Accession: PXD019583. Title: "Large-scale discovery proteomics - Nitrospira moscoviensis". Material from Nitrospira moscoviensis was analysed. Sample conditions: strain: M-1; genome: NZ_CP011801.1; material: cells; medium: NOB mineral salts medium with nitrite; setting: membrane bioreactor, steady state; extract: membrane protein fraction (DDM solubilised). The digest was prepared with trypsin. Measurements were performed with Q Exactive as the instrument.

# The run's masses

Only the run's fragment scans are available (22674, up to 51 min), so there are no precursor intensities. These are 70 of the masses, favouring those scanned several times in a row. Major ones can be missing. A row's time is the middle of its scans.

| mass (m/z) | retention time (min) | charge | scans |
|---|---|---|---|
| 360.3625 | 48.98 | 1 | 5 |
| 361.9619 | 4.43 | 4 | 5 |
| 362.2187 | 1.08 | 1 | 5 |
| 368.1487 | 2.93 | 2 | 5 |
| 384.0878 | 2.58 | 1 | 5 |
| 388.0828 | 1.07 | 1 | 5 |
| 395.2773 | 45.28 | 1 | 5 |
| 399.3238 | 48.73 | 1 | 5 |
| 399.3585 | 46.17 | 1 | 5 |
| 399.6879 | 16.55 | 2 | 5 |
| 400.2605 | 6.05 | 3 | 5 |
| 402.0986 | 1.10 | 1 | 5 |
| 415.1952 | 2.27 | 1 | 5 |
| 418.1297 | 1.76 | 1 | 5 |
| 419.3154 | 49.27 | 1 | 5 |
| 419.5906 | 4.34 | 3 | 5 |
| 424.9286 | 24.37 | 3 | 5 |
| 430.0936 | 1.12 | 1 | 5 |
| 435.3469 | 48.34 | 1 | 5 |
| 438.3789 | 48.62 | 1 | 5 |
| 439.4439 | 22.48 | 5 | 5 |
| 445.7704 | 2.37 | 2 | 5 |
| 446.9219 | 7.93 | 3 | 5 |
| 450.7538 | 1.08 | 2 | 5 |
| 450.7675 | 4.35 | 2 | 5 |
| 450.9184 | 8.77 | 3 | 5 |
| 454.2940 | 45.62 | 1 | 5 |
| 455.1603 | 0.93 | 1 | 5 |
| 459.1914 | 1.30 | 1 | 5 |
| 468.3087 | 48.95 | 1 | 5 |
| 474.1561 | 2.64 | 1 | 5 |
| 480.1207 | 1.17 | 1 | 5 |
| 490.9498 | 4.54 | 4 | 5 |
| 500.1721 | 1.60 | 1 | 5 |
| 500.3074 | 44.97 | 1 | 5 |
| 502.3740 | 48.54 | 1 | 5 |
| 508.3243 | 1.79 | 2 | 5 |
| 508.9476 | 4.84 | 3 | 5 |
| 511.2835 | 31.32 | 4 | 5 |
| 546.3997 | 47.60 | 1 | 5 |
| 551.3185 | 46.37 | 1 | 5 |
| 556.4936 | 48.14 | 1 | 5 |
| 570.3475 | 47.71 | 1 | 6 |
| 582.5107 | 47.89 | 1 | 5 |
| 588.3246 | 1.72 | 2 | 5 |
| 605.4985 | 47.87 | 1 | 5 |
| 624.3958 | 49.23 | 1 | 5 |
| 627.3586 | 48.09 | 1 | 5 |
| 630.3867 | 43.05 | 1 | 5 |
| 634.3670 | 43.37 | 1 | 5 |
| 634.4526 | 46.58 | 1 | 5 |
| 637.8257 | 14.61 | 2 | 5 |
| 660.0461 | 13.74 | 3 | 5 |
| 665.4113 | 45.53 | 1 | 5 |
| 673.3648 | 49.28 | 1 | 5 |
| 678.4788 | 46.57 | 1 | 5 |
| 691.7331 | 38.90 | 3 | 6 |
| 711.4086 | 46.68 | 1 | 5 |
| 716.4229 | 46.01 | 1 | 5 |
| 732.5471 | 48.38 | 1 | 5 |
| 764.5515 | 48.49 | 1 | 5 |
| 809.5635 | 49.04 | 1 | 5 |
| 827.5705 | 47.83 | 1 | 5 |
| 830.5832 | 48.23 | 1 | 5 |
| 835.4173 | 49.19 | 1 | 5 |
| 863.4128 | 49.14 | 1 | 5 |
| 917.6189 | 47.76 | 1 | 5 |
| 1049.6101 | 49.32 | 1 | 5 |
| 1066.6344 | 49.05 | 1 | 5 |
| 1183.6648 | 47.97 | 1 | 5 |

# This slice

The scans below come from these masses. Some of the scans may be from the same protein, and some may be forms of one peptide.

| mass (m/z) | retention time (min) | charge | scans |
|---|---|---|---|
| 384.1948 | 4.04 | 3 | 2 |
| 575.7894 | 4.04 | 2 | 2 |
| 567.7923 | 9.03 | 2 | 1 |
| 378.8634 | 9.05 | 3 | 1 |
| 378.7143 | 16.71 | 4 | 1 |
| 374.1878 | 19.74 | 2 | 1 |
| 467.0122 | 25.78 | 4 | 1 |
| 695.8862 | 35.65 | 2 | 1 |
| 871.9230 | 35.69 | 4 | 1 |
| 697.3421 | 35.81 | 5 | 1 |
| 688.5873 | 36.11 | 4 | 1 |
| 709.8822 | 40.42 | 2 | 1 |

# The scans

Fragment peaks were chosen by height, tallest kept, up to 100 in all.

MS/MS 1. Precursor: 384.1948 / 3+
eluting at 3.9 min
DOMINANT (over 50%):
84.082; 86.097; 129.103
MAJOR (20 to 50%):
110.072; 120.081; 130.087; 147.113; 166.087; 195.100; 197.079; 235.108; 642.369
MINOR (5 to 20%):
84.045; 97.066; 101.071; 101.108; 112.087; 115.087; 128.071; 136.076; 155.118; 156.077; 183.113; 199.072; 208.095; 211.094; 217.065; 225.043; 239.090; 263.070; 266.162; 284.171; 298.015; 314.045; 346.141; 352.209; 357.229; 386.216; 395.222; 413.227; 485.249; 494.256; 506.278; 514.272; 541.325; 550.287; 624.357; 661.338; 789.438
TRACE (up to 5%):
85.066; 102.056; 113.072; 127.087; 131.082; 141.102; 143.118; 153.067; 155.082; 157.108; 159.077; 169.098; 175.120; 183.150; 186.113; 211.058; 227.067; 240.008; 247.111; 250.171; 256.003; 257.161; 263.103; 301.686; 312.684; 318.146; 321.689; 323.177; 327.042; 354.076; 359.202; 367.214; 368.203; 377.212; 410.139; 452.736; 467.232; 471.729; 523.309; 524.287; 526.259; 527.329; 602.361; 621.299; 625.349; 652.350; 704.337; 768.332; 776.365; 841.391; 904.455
Proposed peptides: {"VM[Oxidation]DFTTRHK": "99%"}
From: Bacterioferritin (bfrA, A0A0K2G9N6)
Fragment ions:
147.113 y1
284.171 y2
541.325 y4
642.369 y5
321.689 y5²⁺
789.438 y6
395.222 y6²⁺
452.736 y7²⁺
526.259 y8²⁺
247.111 b2
129.103 y1-H2O
130.087 y1-NH3
266.162 y2-H2O
523.309 y4-H2O
624.357 y5-H2O
625.349 y5-NH3
312.684 y5-H2O²⁺
386.216 y6-H2O²⁺
494.256 y8-CH4SO²⁺
183.113 b2-CH4SO
359.202 internal-TTR
410.139 internal-M[Oxidation]DF
84.082 Imm-K-NH3
101.108 Imm-K
110.072 Imm-H
112.087 Imm-R-NH3
120.081 Imm-F

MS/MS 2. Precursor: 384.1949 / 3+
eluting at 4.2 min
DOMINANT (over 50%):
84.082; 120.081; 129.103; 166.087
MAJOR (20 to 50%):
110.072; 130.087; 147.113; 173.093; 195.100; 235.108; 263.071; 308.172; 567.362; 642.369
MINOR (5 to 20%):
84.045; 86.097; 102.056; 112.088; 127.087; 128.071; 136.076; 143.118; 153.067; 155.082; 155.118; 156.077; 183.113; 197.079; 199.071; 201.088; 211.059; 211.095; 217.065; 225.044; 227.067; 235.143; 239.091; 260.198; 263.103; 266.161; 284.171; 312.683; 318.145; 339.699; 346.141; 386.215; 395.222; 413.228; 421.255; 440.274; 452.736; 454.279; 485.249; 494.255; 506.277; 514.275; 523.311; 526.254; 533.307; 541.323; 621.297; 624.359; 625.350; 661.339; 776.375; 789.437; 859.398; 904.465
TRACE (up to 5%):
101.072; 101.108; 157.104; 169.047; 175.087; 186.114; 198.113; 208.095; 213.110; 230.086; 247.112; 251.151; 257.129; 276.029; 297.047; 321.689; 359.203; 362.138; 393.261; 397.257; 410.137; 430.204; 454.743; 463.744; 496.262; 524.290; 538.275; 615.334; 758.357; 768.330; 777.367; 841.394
The same precursor as scan 1 and at about the same time. Shared peaks include scan 1's y2, y4, y5, y5²⁺, y6, y6²⁺, y7²⁺ and y8²⁺.
Proposed peptides: {"VM[Oxidation]DFTTRHK": "99%"}
From: Bacterioferritin (bfrA, A0A0K2G9N6)
Fragment ions:
147.113 y1
284.171 y2
440.274 y3
541.323 y4
642.369 y5
321.689 y5²⁺
789.437 y6
395.222 y6²⁺
904.465 y7
452.736 y7²⁺
526.254 y8²⁺
247.112 b2
362.138 b3
129.103 y1-H2O
130.087 y1-NH3
266.161 y2-H2O
523.311 y4-H2O
524.290 y4-NH3
624.359 y5-H2O
312.683 y5-H2O²⁺
386.215 y6-H2O²⁺
494.255 y8-CH4SO²⁺
183.113 b2-CH4SO
359.203 internal-TTR
410.137 internal-M[Oxidation]DF
496.262 internal-TTRH
506.277 internal-FTTR
84.082 Imm-K-NH3
101.108 Imm-K
110.072 Imm-H
112.088 Imm-R-NH3
120.081 Imm-F

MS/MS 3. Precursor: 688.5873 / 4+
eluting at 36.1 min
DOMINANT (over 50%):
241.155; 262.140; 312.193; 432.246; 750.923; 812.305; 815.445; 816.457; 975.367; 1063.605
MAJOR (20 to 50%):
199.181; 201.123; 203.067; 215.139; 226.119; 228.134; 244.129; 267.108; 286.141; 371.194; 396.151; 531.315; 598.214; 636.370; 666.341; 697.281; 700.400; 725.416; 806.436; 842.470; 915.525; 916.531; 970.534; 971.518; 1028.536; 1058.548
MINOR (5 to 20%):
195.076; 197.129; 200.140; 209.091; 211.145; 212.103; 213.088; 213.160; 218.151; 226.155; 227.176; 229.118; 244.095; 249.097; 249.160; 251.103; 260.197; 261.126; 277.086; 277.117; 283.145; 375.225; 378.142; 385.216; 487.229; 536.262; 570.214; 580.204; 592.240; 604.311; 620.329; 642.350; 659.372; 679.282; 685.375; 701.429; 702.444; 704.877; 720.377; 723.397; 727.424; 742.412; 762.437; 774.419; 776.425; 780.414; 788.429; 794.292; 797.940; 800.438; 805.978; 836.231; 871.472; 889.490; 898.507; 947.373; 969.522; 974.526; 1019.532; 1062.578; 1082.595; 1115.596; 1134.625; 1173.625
Proposed peptides: {"DSEEHVDYFETQLRTIEQVGLDK": "99%"}
From: Bacterioferritin (bfrA, A0A0K2G9N6)
Fragment ions:
262.140 y2
375.225 y3
432.246 y4
531.315 y5
659.372 y6
636.370 y11²⁺
700.400 y12²⁺
750.923 y13²⁺
815.445 y14²⁺
203.067 b2
598.214 b5
697.281 b6
812.305 b7
975.367 b8
244.129 y2-H2O
642.350 y6-NH3
742.412 y13-NH3²⁺
806.436 y14-H2O²⁺
580.204 b5-H2O
794.292 b7-H2O
570.214 a5
947.373 a8
286.141 internal-GLD
371.194 internal-IEQ
378.142 internal-EEH-H2O
396.151 internal-EEH

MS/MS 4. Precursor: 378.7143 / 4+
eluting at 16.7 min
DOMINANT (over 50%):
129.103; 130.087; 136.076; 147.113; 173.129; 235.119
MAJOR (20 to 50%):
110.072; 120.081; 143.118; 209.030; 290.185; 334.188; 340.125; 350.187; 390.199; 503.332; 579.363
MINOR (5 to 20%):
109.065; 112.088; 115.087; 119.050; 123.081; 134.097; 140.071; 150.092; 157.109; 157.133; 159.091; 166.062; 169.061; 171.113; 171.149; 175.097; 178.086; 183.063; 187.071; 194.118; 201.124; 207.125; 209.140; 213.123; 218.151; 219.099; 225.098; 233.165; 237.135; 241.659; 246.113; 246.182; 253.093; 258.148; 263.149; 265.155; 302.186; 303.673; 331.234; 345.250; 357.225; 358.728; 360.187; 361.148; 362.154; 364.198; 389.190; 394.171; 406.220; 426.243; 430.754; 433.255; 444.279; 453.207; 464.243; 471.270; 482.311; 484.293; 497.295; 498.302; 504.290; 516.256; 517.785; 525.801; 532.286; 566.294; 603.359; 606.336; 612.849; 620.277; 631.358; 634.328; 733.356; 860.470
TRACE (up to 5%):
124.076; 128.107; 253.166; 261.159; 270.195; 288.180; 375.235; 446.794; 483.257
Proposed peptides: {"SLRNYEGLPHVVK": "99%"}
From: SGNH hydrolase-type esterase domain-containing protein (NITMOv2_0347, A0A0K2G773)
Fragment ions:
147.113 y1
246.182 y2
345.250 y3
173.129 y3²⁺
482.311 y4
241.659 y4²⁺
579.363 y5
290.185 y5²⁺
375.235 y7²⁺
201.124 b2
357.225 b3
471.270 b4
634.328 b5
129.103 y1-H2O
130.087 y1-NH3
430.754 y8-H2O²⁺
606.336 a5
334.188 internal-PHV
433.255 internal-PHVV
110.072 Imm-H
112.088 Imm-R-NH3
136.076 Imm-Y

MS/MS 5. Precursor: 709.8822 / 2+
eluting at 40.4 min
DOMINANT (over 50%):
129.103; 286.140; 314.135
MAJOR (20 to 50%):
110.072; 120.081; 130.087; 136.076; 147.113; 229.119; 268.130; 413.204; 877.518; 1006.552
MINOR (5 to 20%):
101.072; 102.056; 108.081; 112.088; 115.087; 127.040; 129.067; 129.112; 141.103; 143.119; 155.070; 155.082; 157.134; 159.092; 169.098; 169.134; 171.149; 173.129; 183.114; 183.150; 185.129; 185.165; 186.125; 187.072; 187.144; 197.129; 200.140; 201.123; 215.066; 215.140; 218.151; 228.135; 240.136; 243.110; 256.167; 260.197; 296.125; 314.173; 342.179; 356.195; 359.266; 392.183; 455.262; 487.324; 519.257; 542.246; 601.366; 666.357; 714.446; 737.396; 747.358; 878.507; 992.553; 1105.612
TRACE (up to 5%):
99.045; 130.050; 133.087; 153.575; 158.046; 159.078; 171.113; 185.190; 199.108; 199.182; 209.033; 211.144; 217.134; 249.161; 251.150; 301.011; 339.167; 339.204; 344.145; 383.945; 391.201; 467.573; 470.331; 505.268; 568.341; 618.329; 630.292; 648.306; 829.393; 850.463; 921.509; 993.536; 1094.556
Proposed peptides: {"[Formyl]-EGVVEYLNQVLK": "90%"}
From: Bacterioferritin (bfrA, A0A0K2G9N6)
Fragment ions:
147.113 y1
260.197 y2
359.266 y3
487.324 y4
601.366 y5
714.446 y6
877.518 y7
1006.552 y8
158.046 b1
215.066 b2
314.135 b3
413.204 b4
542.246 b5
129.103 y1-H2O
130.087 y1-NH3
296.125 b3-H2O
130.050 a1
187.072 a2
286.140 a3
256.167 internal-GVV
342.179 internal-NQV
356.195 internal-LNQ
391.201 internal-YLN
392.183 internal-VEY
455.262 internal-LNQV
505.268 internal-VEYL
519.257 internal-YLNQ
101.072 Imm-Q
102.056 Imm-E
136.076 Imm-Y

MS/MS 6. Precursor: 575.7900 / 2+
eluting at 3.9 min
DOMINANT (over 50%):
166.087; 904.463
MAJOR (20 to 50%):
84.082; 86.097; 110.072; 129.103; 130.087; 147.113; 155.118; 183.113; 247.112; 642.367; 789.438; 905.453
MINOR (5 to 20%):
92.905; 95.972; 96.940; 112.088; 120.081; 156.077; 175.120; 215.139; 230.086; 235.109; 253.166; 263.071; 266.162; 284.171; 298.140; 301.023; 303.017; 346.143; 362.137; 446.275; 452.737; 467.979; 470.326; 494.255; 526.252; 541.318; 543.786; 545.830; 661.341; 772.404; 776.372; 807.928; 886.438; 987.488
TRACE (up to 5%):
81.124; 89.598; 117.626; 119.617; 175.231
The same neutral mass as scan 2, at another charge and at about the same time. Shared peaks include that scan's y1, y2, y4, y5, y6, y7, y7²⁺ and y8²⁺.
Proposed peptides: {"VM[Oxidation]DFTTRHK": "99%"}
From: Bacterioferritin (bfrA, A0A0K2G9N6)
Fragment ions:
147.113 y1
284.171 y2
541.318 y4
642.367 y5
789.438 y6
904.463 y7
452.737 y7²⁺
526.252 y8²⁺
247.112 b2
362.137 b3
129.103 y1-H2O
130.087 y1-NH3
266.162 y2-H2O
772.404 y6-NH3
494.255 y8-CH4SO²⁺
183.113 b2-CH4SO
298.140 b3-CH4SO
543.786 precursor-CH4SO²⁺
84.082 Imm-K-NH3
110.072 Imm-H
112.088 Imm-R-NH3
120.081 Imm-F

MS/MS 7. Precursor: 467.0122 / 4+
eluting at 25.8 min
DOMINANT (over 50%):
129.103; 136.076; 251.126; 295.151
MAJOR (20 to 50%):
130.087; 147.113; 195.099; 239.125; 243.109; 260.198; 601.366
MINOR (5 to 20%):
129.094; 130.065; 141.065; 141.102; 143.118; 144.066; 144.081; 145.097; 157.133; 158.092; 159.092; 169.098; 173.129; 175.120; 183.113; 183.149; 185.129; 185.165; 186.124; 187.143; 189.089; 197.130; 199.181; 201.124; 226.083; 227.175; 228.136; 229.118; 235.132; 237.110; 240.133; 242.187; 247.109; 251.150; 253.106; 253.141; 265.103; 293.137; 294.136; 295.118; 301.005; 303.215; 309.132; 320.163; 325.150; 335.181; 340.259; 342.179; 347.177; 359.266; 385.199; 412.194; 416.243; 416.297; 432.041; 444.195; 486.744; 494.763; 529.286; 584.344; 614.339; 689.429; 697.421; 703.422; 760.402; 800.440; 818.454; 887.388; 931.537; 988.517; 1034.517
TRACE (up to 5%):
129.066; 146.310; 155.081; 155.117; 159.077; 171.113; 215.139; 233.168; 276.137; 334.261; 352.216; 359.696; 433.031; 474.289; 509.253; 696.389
Compared with scan 5, the neutral mass is about 446.27 Da heavier. Shared peaks include scan 5's y1, y2, y3 and y5. Moved by the same mass: scan 5's b3 to 760.402 (b7 here), b5 to 988.517 (b9 here).
Proposed peptides: {"M[Oxidation]KAKEGVVEYLNQVLK": "98%"}
From: Bacterioferritin (bfrA, A0A0K2G9N6)
Fragment ions:
147.113 y1
260.198 y2
359.266 y3
601.366 y5
276.137 b2
347.177 b3
159.092 b4³⁺
760.402 b7
988.517 b9
494.763 b9²⁺
129.103 y1-H2O
130.087 y1-NH3
242.187 y2-H2O
584.344 y5-NH3
697.421 y6-NH3
342.179 internal-NQV
136.076 Imm-Y

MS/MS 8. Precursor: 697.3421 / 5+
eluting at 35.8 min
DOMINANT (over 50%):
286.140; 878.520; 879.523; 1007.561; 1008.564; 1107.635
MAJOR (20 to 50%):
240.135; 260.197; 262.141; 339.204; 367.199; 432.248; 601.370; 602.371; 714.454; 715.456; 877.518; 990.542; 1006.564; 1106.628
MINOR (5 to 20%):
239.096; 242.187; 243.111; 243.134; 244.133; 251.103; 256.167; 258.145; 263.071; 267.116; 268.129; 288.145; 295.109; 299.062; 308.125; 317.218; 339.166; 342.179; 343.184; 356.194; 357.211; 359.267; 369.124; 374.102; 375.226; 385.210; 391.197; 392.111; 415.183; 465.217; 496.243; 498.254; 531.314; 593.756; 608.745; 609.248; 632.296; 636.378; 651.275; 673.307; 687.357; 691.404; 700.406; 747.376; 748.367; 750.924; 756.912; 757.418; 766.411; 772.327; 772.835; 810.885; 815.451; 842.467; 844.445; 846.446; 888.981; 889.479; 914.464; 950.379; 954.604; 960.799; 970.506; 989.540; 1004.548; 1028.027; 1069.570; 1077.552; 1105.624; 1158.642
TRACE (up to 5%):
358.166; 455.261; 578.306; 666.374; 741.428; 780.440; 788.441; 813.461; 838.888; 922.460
Relative to scan 3, this peptide measures about 731.35 Da heavier. Recurring here: scan 3's y2, y3, y4, y5, y11²⁺, y12²⁺, y13²⁺ and y14²⁺.
Proposed peptides: {"LEDM[Oxidation]VKDSEEHVDYFETQLRTIEQVGLDK": "99%"}
From: Bacterioferritin (bfrA, A0A0K2G9N6)
Fragment ions:
262.141 y2
375.226 y3
432.248 y4
531.314 y5
1158.642 y10
636.378 y11²⁺
700.406 y12²⁺
750.924 y13²⁺
815.451 y14²⁺
888.981 y15²⁺
970.506 y16²⁺
1028.027 y17²⁺
1077.552 y18²⁺
243.134 b2
358.166 b3
772.327 b13²⁺
244.133 y2-H2O
357.211 y3-H2O
691.404 y12-H2O²⁺
889.479 y15²⁺+i
Looks chimeric with: EGVVEYLNQVLK, charge 2, m/z 695.89; its peaks: y2 260.197, b3 286.140, y3 359.267, b4 385.210, y5 601.370, y6 714.454, y7 877.518, y8 1006.564, y9 1105.624

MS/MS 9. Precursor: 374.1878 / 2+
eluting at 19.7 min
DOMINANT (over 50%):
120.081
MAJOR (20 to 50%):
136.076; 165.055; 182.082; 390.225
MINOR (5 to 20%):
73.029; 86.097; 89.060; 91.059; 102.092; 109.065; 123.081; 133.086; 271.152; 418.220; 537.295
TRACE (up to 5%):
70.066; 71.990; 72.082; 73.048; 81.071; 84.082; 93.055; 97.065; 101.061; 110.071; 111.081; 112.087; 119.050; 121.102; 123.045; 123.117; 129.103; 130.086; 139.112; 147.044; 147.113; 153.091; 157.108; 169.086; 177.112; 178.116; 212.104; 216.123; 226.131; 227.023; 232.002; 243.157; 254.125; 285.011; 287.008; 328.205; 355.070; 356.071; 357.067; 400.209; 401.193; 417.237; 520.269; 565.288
Proposed peptides: not identified

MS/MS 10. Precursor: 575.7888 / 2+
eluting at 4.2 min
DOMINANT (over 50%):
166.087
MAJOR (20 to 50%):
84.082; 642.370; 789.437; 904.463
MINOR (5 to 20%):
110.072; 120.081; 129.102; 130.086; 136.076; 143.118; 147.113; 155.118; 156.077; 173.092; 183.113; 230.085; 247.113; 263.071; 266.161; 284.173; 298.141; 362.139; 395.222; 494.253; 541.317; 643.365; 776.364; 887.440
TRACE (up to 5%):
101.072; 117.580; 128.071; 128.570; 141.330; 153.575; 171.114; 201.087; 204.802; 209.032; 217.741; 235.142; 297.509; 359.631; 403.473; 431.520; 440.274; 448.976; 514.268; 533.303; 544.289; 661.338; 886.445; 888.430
Same neutral mass as scan 2, in a different charge state and at about the same time. Recurring here: scan 2's y1, y2, y3, y4, y5, y6, y6²⁺ and y7.
Proposed peptides: {"VM[Oxidation]DFTTRHK": "99%"}
From: Bacterioferritin (bfrA, A0A0K2G9N6)
Fragment ions:
147.113 y1
284.173 y2
440.274 y3
541.317 y4
642.370 y5
789.437 y6
395.222 y6²⁺
904.463 y7
247.113 b2
362.139 b3
129.102 y1-H2O
130.086 y1-NH3
266.161 y2-H2O
887.440 y7-NH3
183.113 b2-CH4SO
298.141 b3-CH4SO
84.082 Imm-K-NH3
110.072 Imm-H
120.081 Imm-F

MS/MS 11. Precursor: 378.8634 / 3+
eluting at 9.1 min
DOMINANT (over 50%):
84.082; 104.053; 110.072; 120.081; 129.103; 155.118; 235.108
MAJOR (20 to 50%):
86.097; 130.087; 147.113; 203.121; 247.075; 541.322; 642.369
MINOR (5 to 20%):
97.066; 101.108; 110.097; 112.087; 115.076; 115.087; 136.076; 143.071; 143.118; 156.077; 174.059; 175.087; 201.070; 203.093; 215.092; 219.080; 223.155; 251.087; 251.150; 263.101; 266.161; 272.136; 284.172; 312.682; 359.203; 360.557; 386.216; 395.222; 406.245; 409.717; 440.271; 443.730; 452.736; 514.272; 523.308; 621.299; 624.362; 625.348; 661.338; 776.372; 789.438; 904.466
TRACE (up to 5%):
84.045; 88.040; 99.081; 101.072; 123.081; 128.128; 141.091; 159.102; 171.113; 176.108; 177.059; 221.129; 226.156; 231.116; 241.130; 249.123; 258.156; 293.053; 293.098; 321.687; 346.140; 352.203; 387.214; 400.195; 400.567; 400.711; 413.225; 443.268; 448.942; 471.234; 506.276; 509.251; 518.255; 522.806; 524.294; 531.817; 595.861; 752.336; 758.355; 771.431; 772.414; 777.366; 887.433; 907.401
Compared with scan 1, the neutral mass is about 15.99 Da lighter. Shared peaks include that scan's y1, y2, y4, y5, y5²⁺, y6, y6²⁺ and y7²⁺. Shifted by that mass, divided by the ion's charge: scan 1's b2 to 231.116, y8²⁺ to 518.255.
Proposed peptides: {"VMDFTTRHK": "99%"}
From: Bacterioferritin (bfrA, A0A0K2G9N6)
Fragment ions:
147.113 y1
284.172 y2
440.271 y3
541.322 y4
642.369 y5
321.687 y5²⁺
789.438 y6
395.222 y6²⁺
904.466 y7
452.736 y7²⁺
518.255 y8²⁺
231.116 b2
346.140 b3
129.103 y1-H2O
130.087 y1-NH3
266.161 y2-H2O
523.308 y4-H2O
524.294 y4-NH3
624.362 y5-H2O
625.348 y5-NH3
312.682 y5-H2O²⁺
771.431 y6-H2O
772.414 y6-NH3
386.216 y6-H2O²⁺
887.433 y7-NH3
443.730 y7-H2O²⁺
509.251 y8-H2O²⁺
203.121 a2
359.203 internal-TTR
506.276 internal-FTTR
84.082 Imm-K-NH3
88.040 Imm-D
101.108 Imm-K
104.053 Imm-M
110.072 Imm-H
112.087 Imm-R-NH3
120.081 Imm-F

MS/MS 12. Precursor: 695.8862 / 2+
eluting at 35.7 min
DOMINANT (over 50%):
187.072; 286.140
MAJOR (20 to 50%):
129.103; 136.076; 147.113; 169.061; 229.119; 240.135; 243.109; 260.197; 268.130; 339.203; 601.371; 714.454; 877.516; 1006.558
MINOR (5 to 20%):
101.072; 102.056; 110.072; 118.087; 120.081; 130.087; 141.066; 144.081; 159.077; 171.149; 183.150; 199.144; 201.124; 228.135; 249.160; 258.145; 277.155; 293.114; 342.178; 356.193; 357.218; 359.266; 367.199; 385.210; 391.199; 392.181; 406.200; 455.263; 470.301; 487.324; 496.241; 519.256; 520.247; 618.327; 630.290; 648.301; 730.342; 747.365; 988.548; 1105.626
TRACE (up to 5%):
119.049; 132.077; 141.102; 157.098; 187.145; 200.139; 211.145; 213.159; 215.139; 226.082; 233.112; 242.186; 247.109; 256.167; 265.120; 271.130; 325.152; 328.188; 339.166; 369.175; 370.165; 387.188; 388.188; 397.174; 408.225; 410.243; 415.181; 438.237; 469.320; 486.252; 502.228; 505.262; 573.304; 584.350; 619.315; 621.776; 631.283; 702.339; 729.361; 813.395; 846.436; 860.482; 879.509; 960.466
Relative to scan 5, this peptide measures about 27.99 Da lighter. The peaks in common include that scan's y1, y2, y3, y4, y5, y6, y7 and y8. Moved by the same mass: scan 5's b2 to 187.072, b3 to 286.140, b4 to 385.210.
Proposed peptides: {"EGVVEYLNQVLK": "99%"}
From: Bacterioferritin (bfrA, A0A0K2G9N6)
Fragment ions:
147.113 y1
260.197 y2
359.266 y3
487.324 y4
601.371 y5
714.454 y6
877.516 y7
1006.558 y8
1105.626 y9
187.072 b2
286.140 b3
385.210 b4
129.103 y1-H2O
130.087 y1-NH3
242.186 y2-H2O
470.301 y4-NH3
860.482 y7-NH3
988.548 y8-H2O
169.061 b2-H2O
268.130 b3-H2O
367.199 b4-H2O
496.241 b5-H2O
102.056 a1
159.077 a2
258.145 a3
157.098 internal-GV
171.149 internal-VV-CO
199.144 internal-VV
200.139 internal-LN-CO
201.124 internal-VE-CO
213.159 internal-VL
228.135 internal-LN
229.119 internal-VE
243.109 internal-NQ
249.160 internal-YL-CO
256.167 internal-GVV
265.120 internal-EY-CO
277.155 internal-YL
293.114 internal-EY
328.188 internal-VVE
342.178 internal-NQV
356.193 internal-LNQ
388.188 internal-EYL-H2O
391.199 internal-YLN
392.181 internal-VEY
406.200 internal-EYL
455.263 internal-LNQV
519.256 internal-YLNQ
101.072 Imm-Q
136.076 Imm-Y

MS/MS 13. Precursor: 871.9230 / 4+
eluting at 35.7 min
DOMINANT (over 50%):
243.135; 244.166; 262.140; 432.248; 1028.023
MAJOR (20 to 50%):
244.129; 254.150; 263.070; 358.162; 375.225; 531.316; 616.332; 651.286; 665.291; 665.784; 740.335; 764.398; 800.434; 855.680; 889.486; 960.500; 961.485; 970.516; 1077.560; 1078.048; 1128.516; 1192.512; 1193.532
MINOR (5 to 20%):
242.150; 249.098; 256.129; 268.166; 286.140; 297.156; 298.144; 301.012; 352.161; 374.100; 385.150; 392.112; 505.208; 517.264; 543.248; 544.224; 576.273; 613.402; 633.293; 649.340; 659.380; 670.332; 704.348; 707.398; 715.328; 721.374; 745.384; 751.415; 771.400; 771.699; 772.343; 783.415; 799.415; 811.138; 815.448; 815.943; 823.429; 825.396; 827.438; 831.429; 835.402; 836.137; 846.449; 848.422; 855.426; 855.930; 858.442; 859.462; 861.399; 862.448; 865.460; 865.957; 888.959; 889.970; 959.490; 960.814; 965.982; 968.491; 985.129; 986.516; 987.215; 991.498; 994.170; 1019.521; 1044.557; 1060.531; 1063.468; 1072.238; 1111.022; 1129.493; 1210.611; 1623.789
Proposed peptides: {"LEDM[Oxidation]VKDSEEHVDYFETQLRTIEQVGLDK at M+2": "99%"}
From: Bacterioferritin (bfrA, A0A0K2G9N6)
Fragment ions:
262.140 y2
375.225 y3
432.248 y4
531.316 y5
659.380 y6
815.448 y14²⁺
970.516 y16²⁺
1028.023 y17²⁺
1077.560 y18²⁺
764.398 y19³⁺
1210.611 y20²⁺
243.135 b2
358.162 b3
1063.468 b9
1192.512 b10
665.291 b11²⁺
772.343 b13²⁺
861.399 b21³⁺
244.129 y2-H2O
771.400 y7-NH3
1019.521 y17-NH3²⁺
715.328 b6-NH3
1128.516 b10-CH4SO
855.426 precursor-CH4SO⁴⁺
286.140 internal-GLD
352.161 internal-HVD
374.100 internal-EDM[Oxidation]-H2O
392.112 internal-EDM[Oxidation]
815.943 y14²⁺+i
855.680 precursor-CH4SO⁴⁺+i
855.930 precursor-CH4SO⁴⁺+2i

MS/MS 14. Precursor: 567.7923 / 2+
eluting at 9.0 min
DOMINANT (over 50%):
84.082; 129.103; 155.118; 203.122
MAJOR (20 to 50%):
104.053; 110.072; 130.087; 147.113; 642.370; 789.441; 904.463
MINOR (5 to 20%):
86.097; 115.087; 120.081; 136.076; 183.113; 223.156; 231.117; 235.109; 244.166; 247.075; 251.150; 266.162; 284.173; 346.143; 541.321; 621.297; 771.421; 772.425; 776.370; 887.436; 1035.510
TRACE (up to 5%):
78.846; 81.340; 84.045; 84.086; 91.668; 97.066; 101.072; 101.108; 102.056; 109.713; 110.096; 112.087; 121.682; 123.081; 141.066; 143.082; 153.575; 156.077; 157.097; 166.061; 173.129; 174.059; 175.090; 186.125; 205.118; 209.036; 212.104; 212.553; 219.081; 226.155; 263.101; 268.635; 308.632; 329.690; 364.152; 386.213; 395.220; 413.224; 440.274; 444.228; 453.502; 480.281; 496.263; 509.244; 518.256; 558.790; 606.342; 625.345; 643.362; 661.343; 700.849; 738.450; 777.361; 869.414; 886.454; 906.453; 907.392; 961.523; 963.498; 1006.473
The same neutral mass as scan 11, in a different charge state and at about the same time. Recurring here: that scan's y2, y3, y4, y5, y6, y6²⁺, y7 and y8²⁺.
Proposed peptides: {"VMDFTTRHK": "99%"}
From: Bacterioferritin (bfrA, A0A0K2G9N6)
Fragment ions:
147.113 y1
284.173 y2
440.274 y3
541.321 y4
642.370 y5
789.441 y6
395.220 y6²⁺
904.463 y7
1035.510 y8
518.256 y8²⁺
231.117 b2
346.143 b3
129.103 y1-H2O
130.087 y1-NH3
266.162 y2-H2O
625.345 y5-NH3
771.421 y6-H2O
386.213 y6-H2O²⁺
886.454 y7-H2O
887.436 y7-NH3
444.228 y7-NH3²⁺
203.122 a2
558.790 precursor-H2O²⁺
219.081 internal-MD-CO
235.109 internal-DF-CO
247.075 internal-MD
263.101 internal-DF
364.152 internal-DFT
496.263 internal-TTRH
84.082 Imm-K-NH3
101.108 Imm-K
104.053 Imm-M
110.072 Imm-H
112.087 Imm-R-NH3
120.081 Imm-F
772.425 y6-H2O+i

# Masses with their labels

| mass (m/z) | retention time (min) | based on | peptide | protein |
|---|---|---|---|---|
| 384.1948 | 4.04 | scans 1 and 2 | VM[Oxidation]DFTTRHK | bfrA |
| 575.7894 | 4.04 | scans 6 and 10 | VM[Oxidation]DFTTRHK | bfrA |
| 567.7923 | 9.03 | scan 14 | VMDFTTRHK | bfrA |
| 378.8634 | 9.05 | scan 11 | VMDFTTRHK | bfrA |
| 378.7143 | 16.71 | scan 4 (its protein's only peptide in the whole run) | SLRNYEGLPHVVK | SGNH hydrolase-type esterase domain-containing protein (A0A0K2G773) (rests on one peptide) |
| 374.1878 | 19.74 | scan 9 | unknown | - |
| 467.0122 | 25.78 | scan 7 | M[Oxidation]KAKEGVVEYLNQVLK | bfrA |
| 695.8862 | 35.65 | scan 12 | EGVVEYLNQVLK | bfrA |
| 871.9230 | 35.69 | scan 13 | LEDM[Oxidation]VKDSEEHVDYFETQLRTIEQVGLDK at M+2 | bfrA |
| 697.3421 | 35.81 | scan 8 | LEDM[Oxidation]VKDSEEHVDYFETQLRTIEQVGLDK | bfrA |
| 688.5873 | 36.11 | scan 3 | DSEEHVDYFETQLRTIEQVGLDK | bfrA |
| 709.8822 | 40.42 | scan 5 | [Formyl]-EGVVEYLNQVLK | bfrA |

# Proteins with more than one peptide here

- Scans 1, 2, 3, 5, 6, 7, 8, 10, 11, 12, 13 and 14: 5 peptides of Bacterioferritin (bfrA, A0A0K2G9N6). These scans cover residues 1-16 and 111-148 of its 156 residues.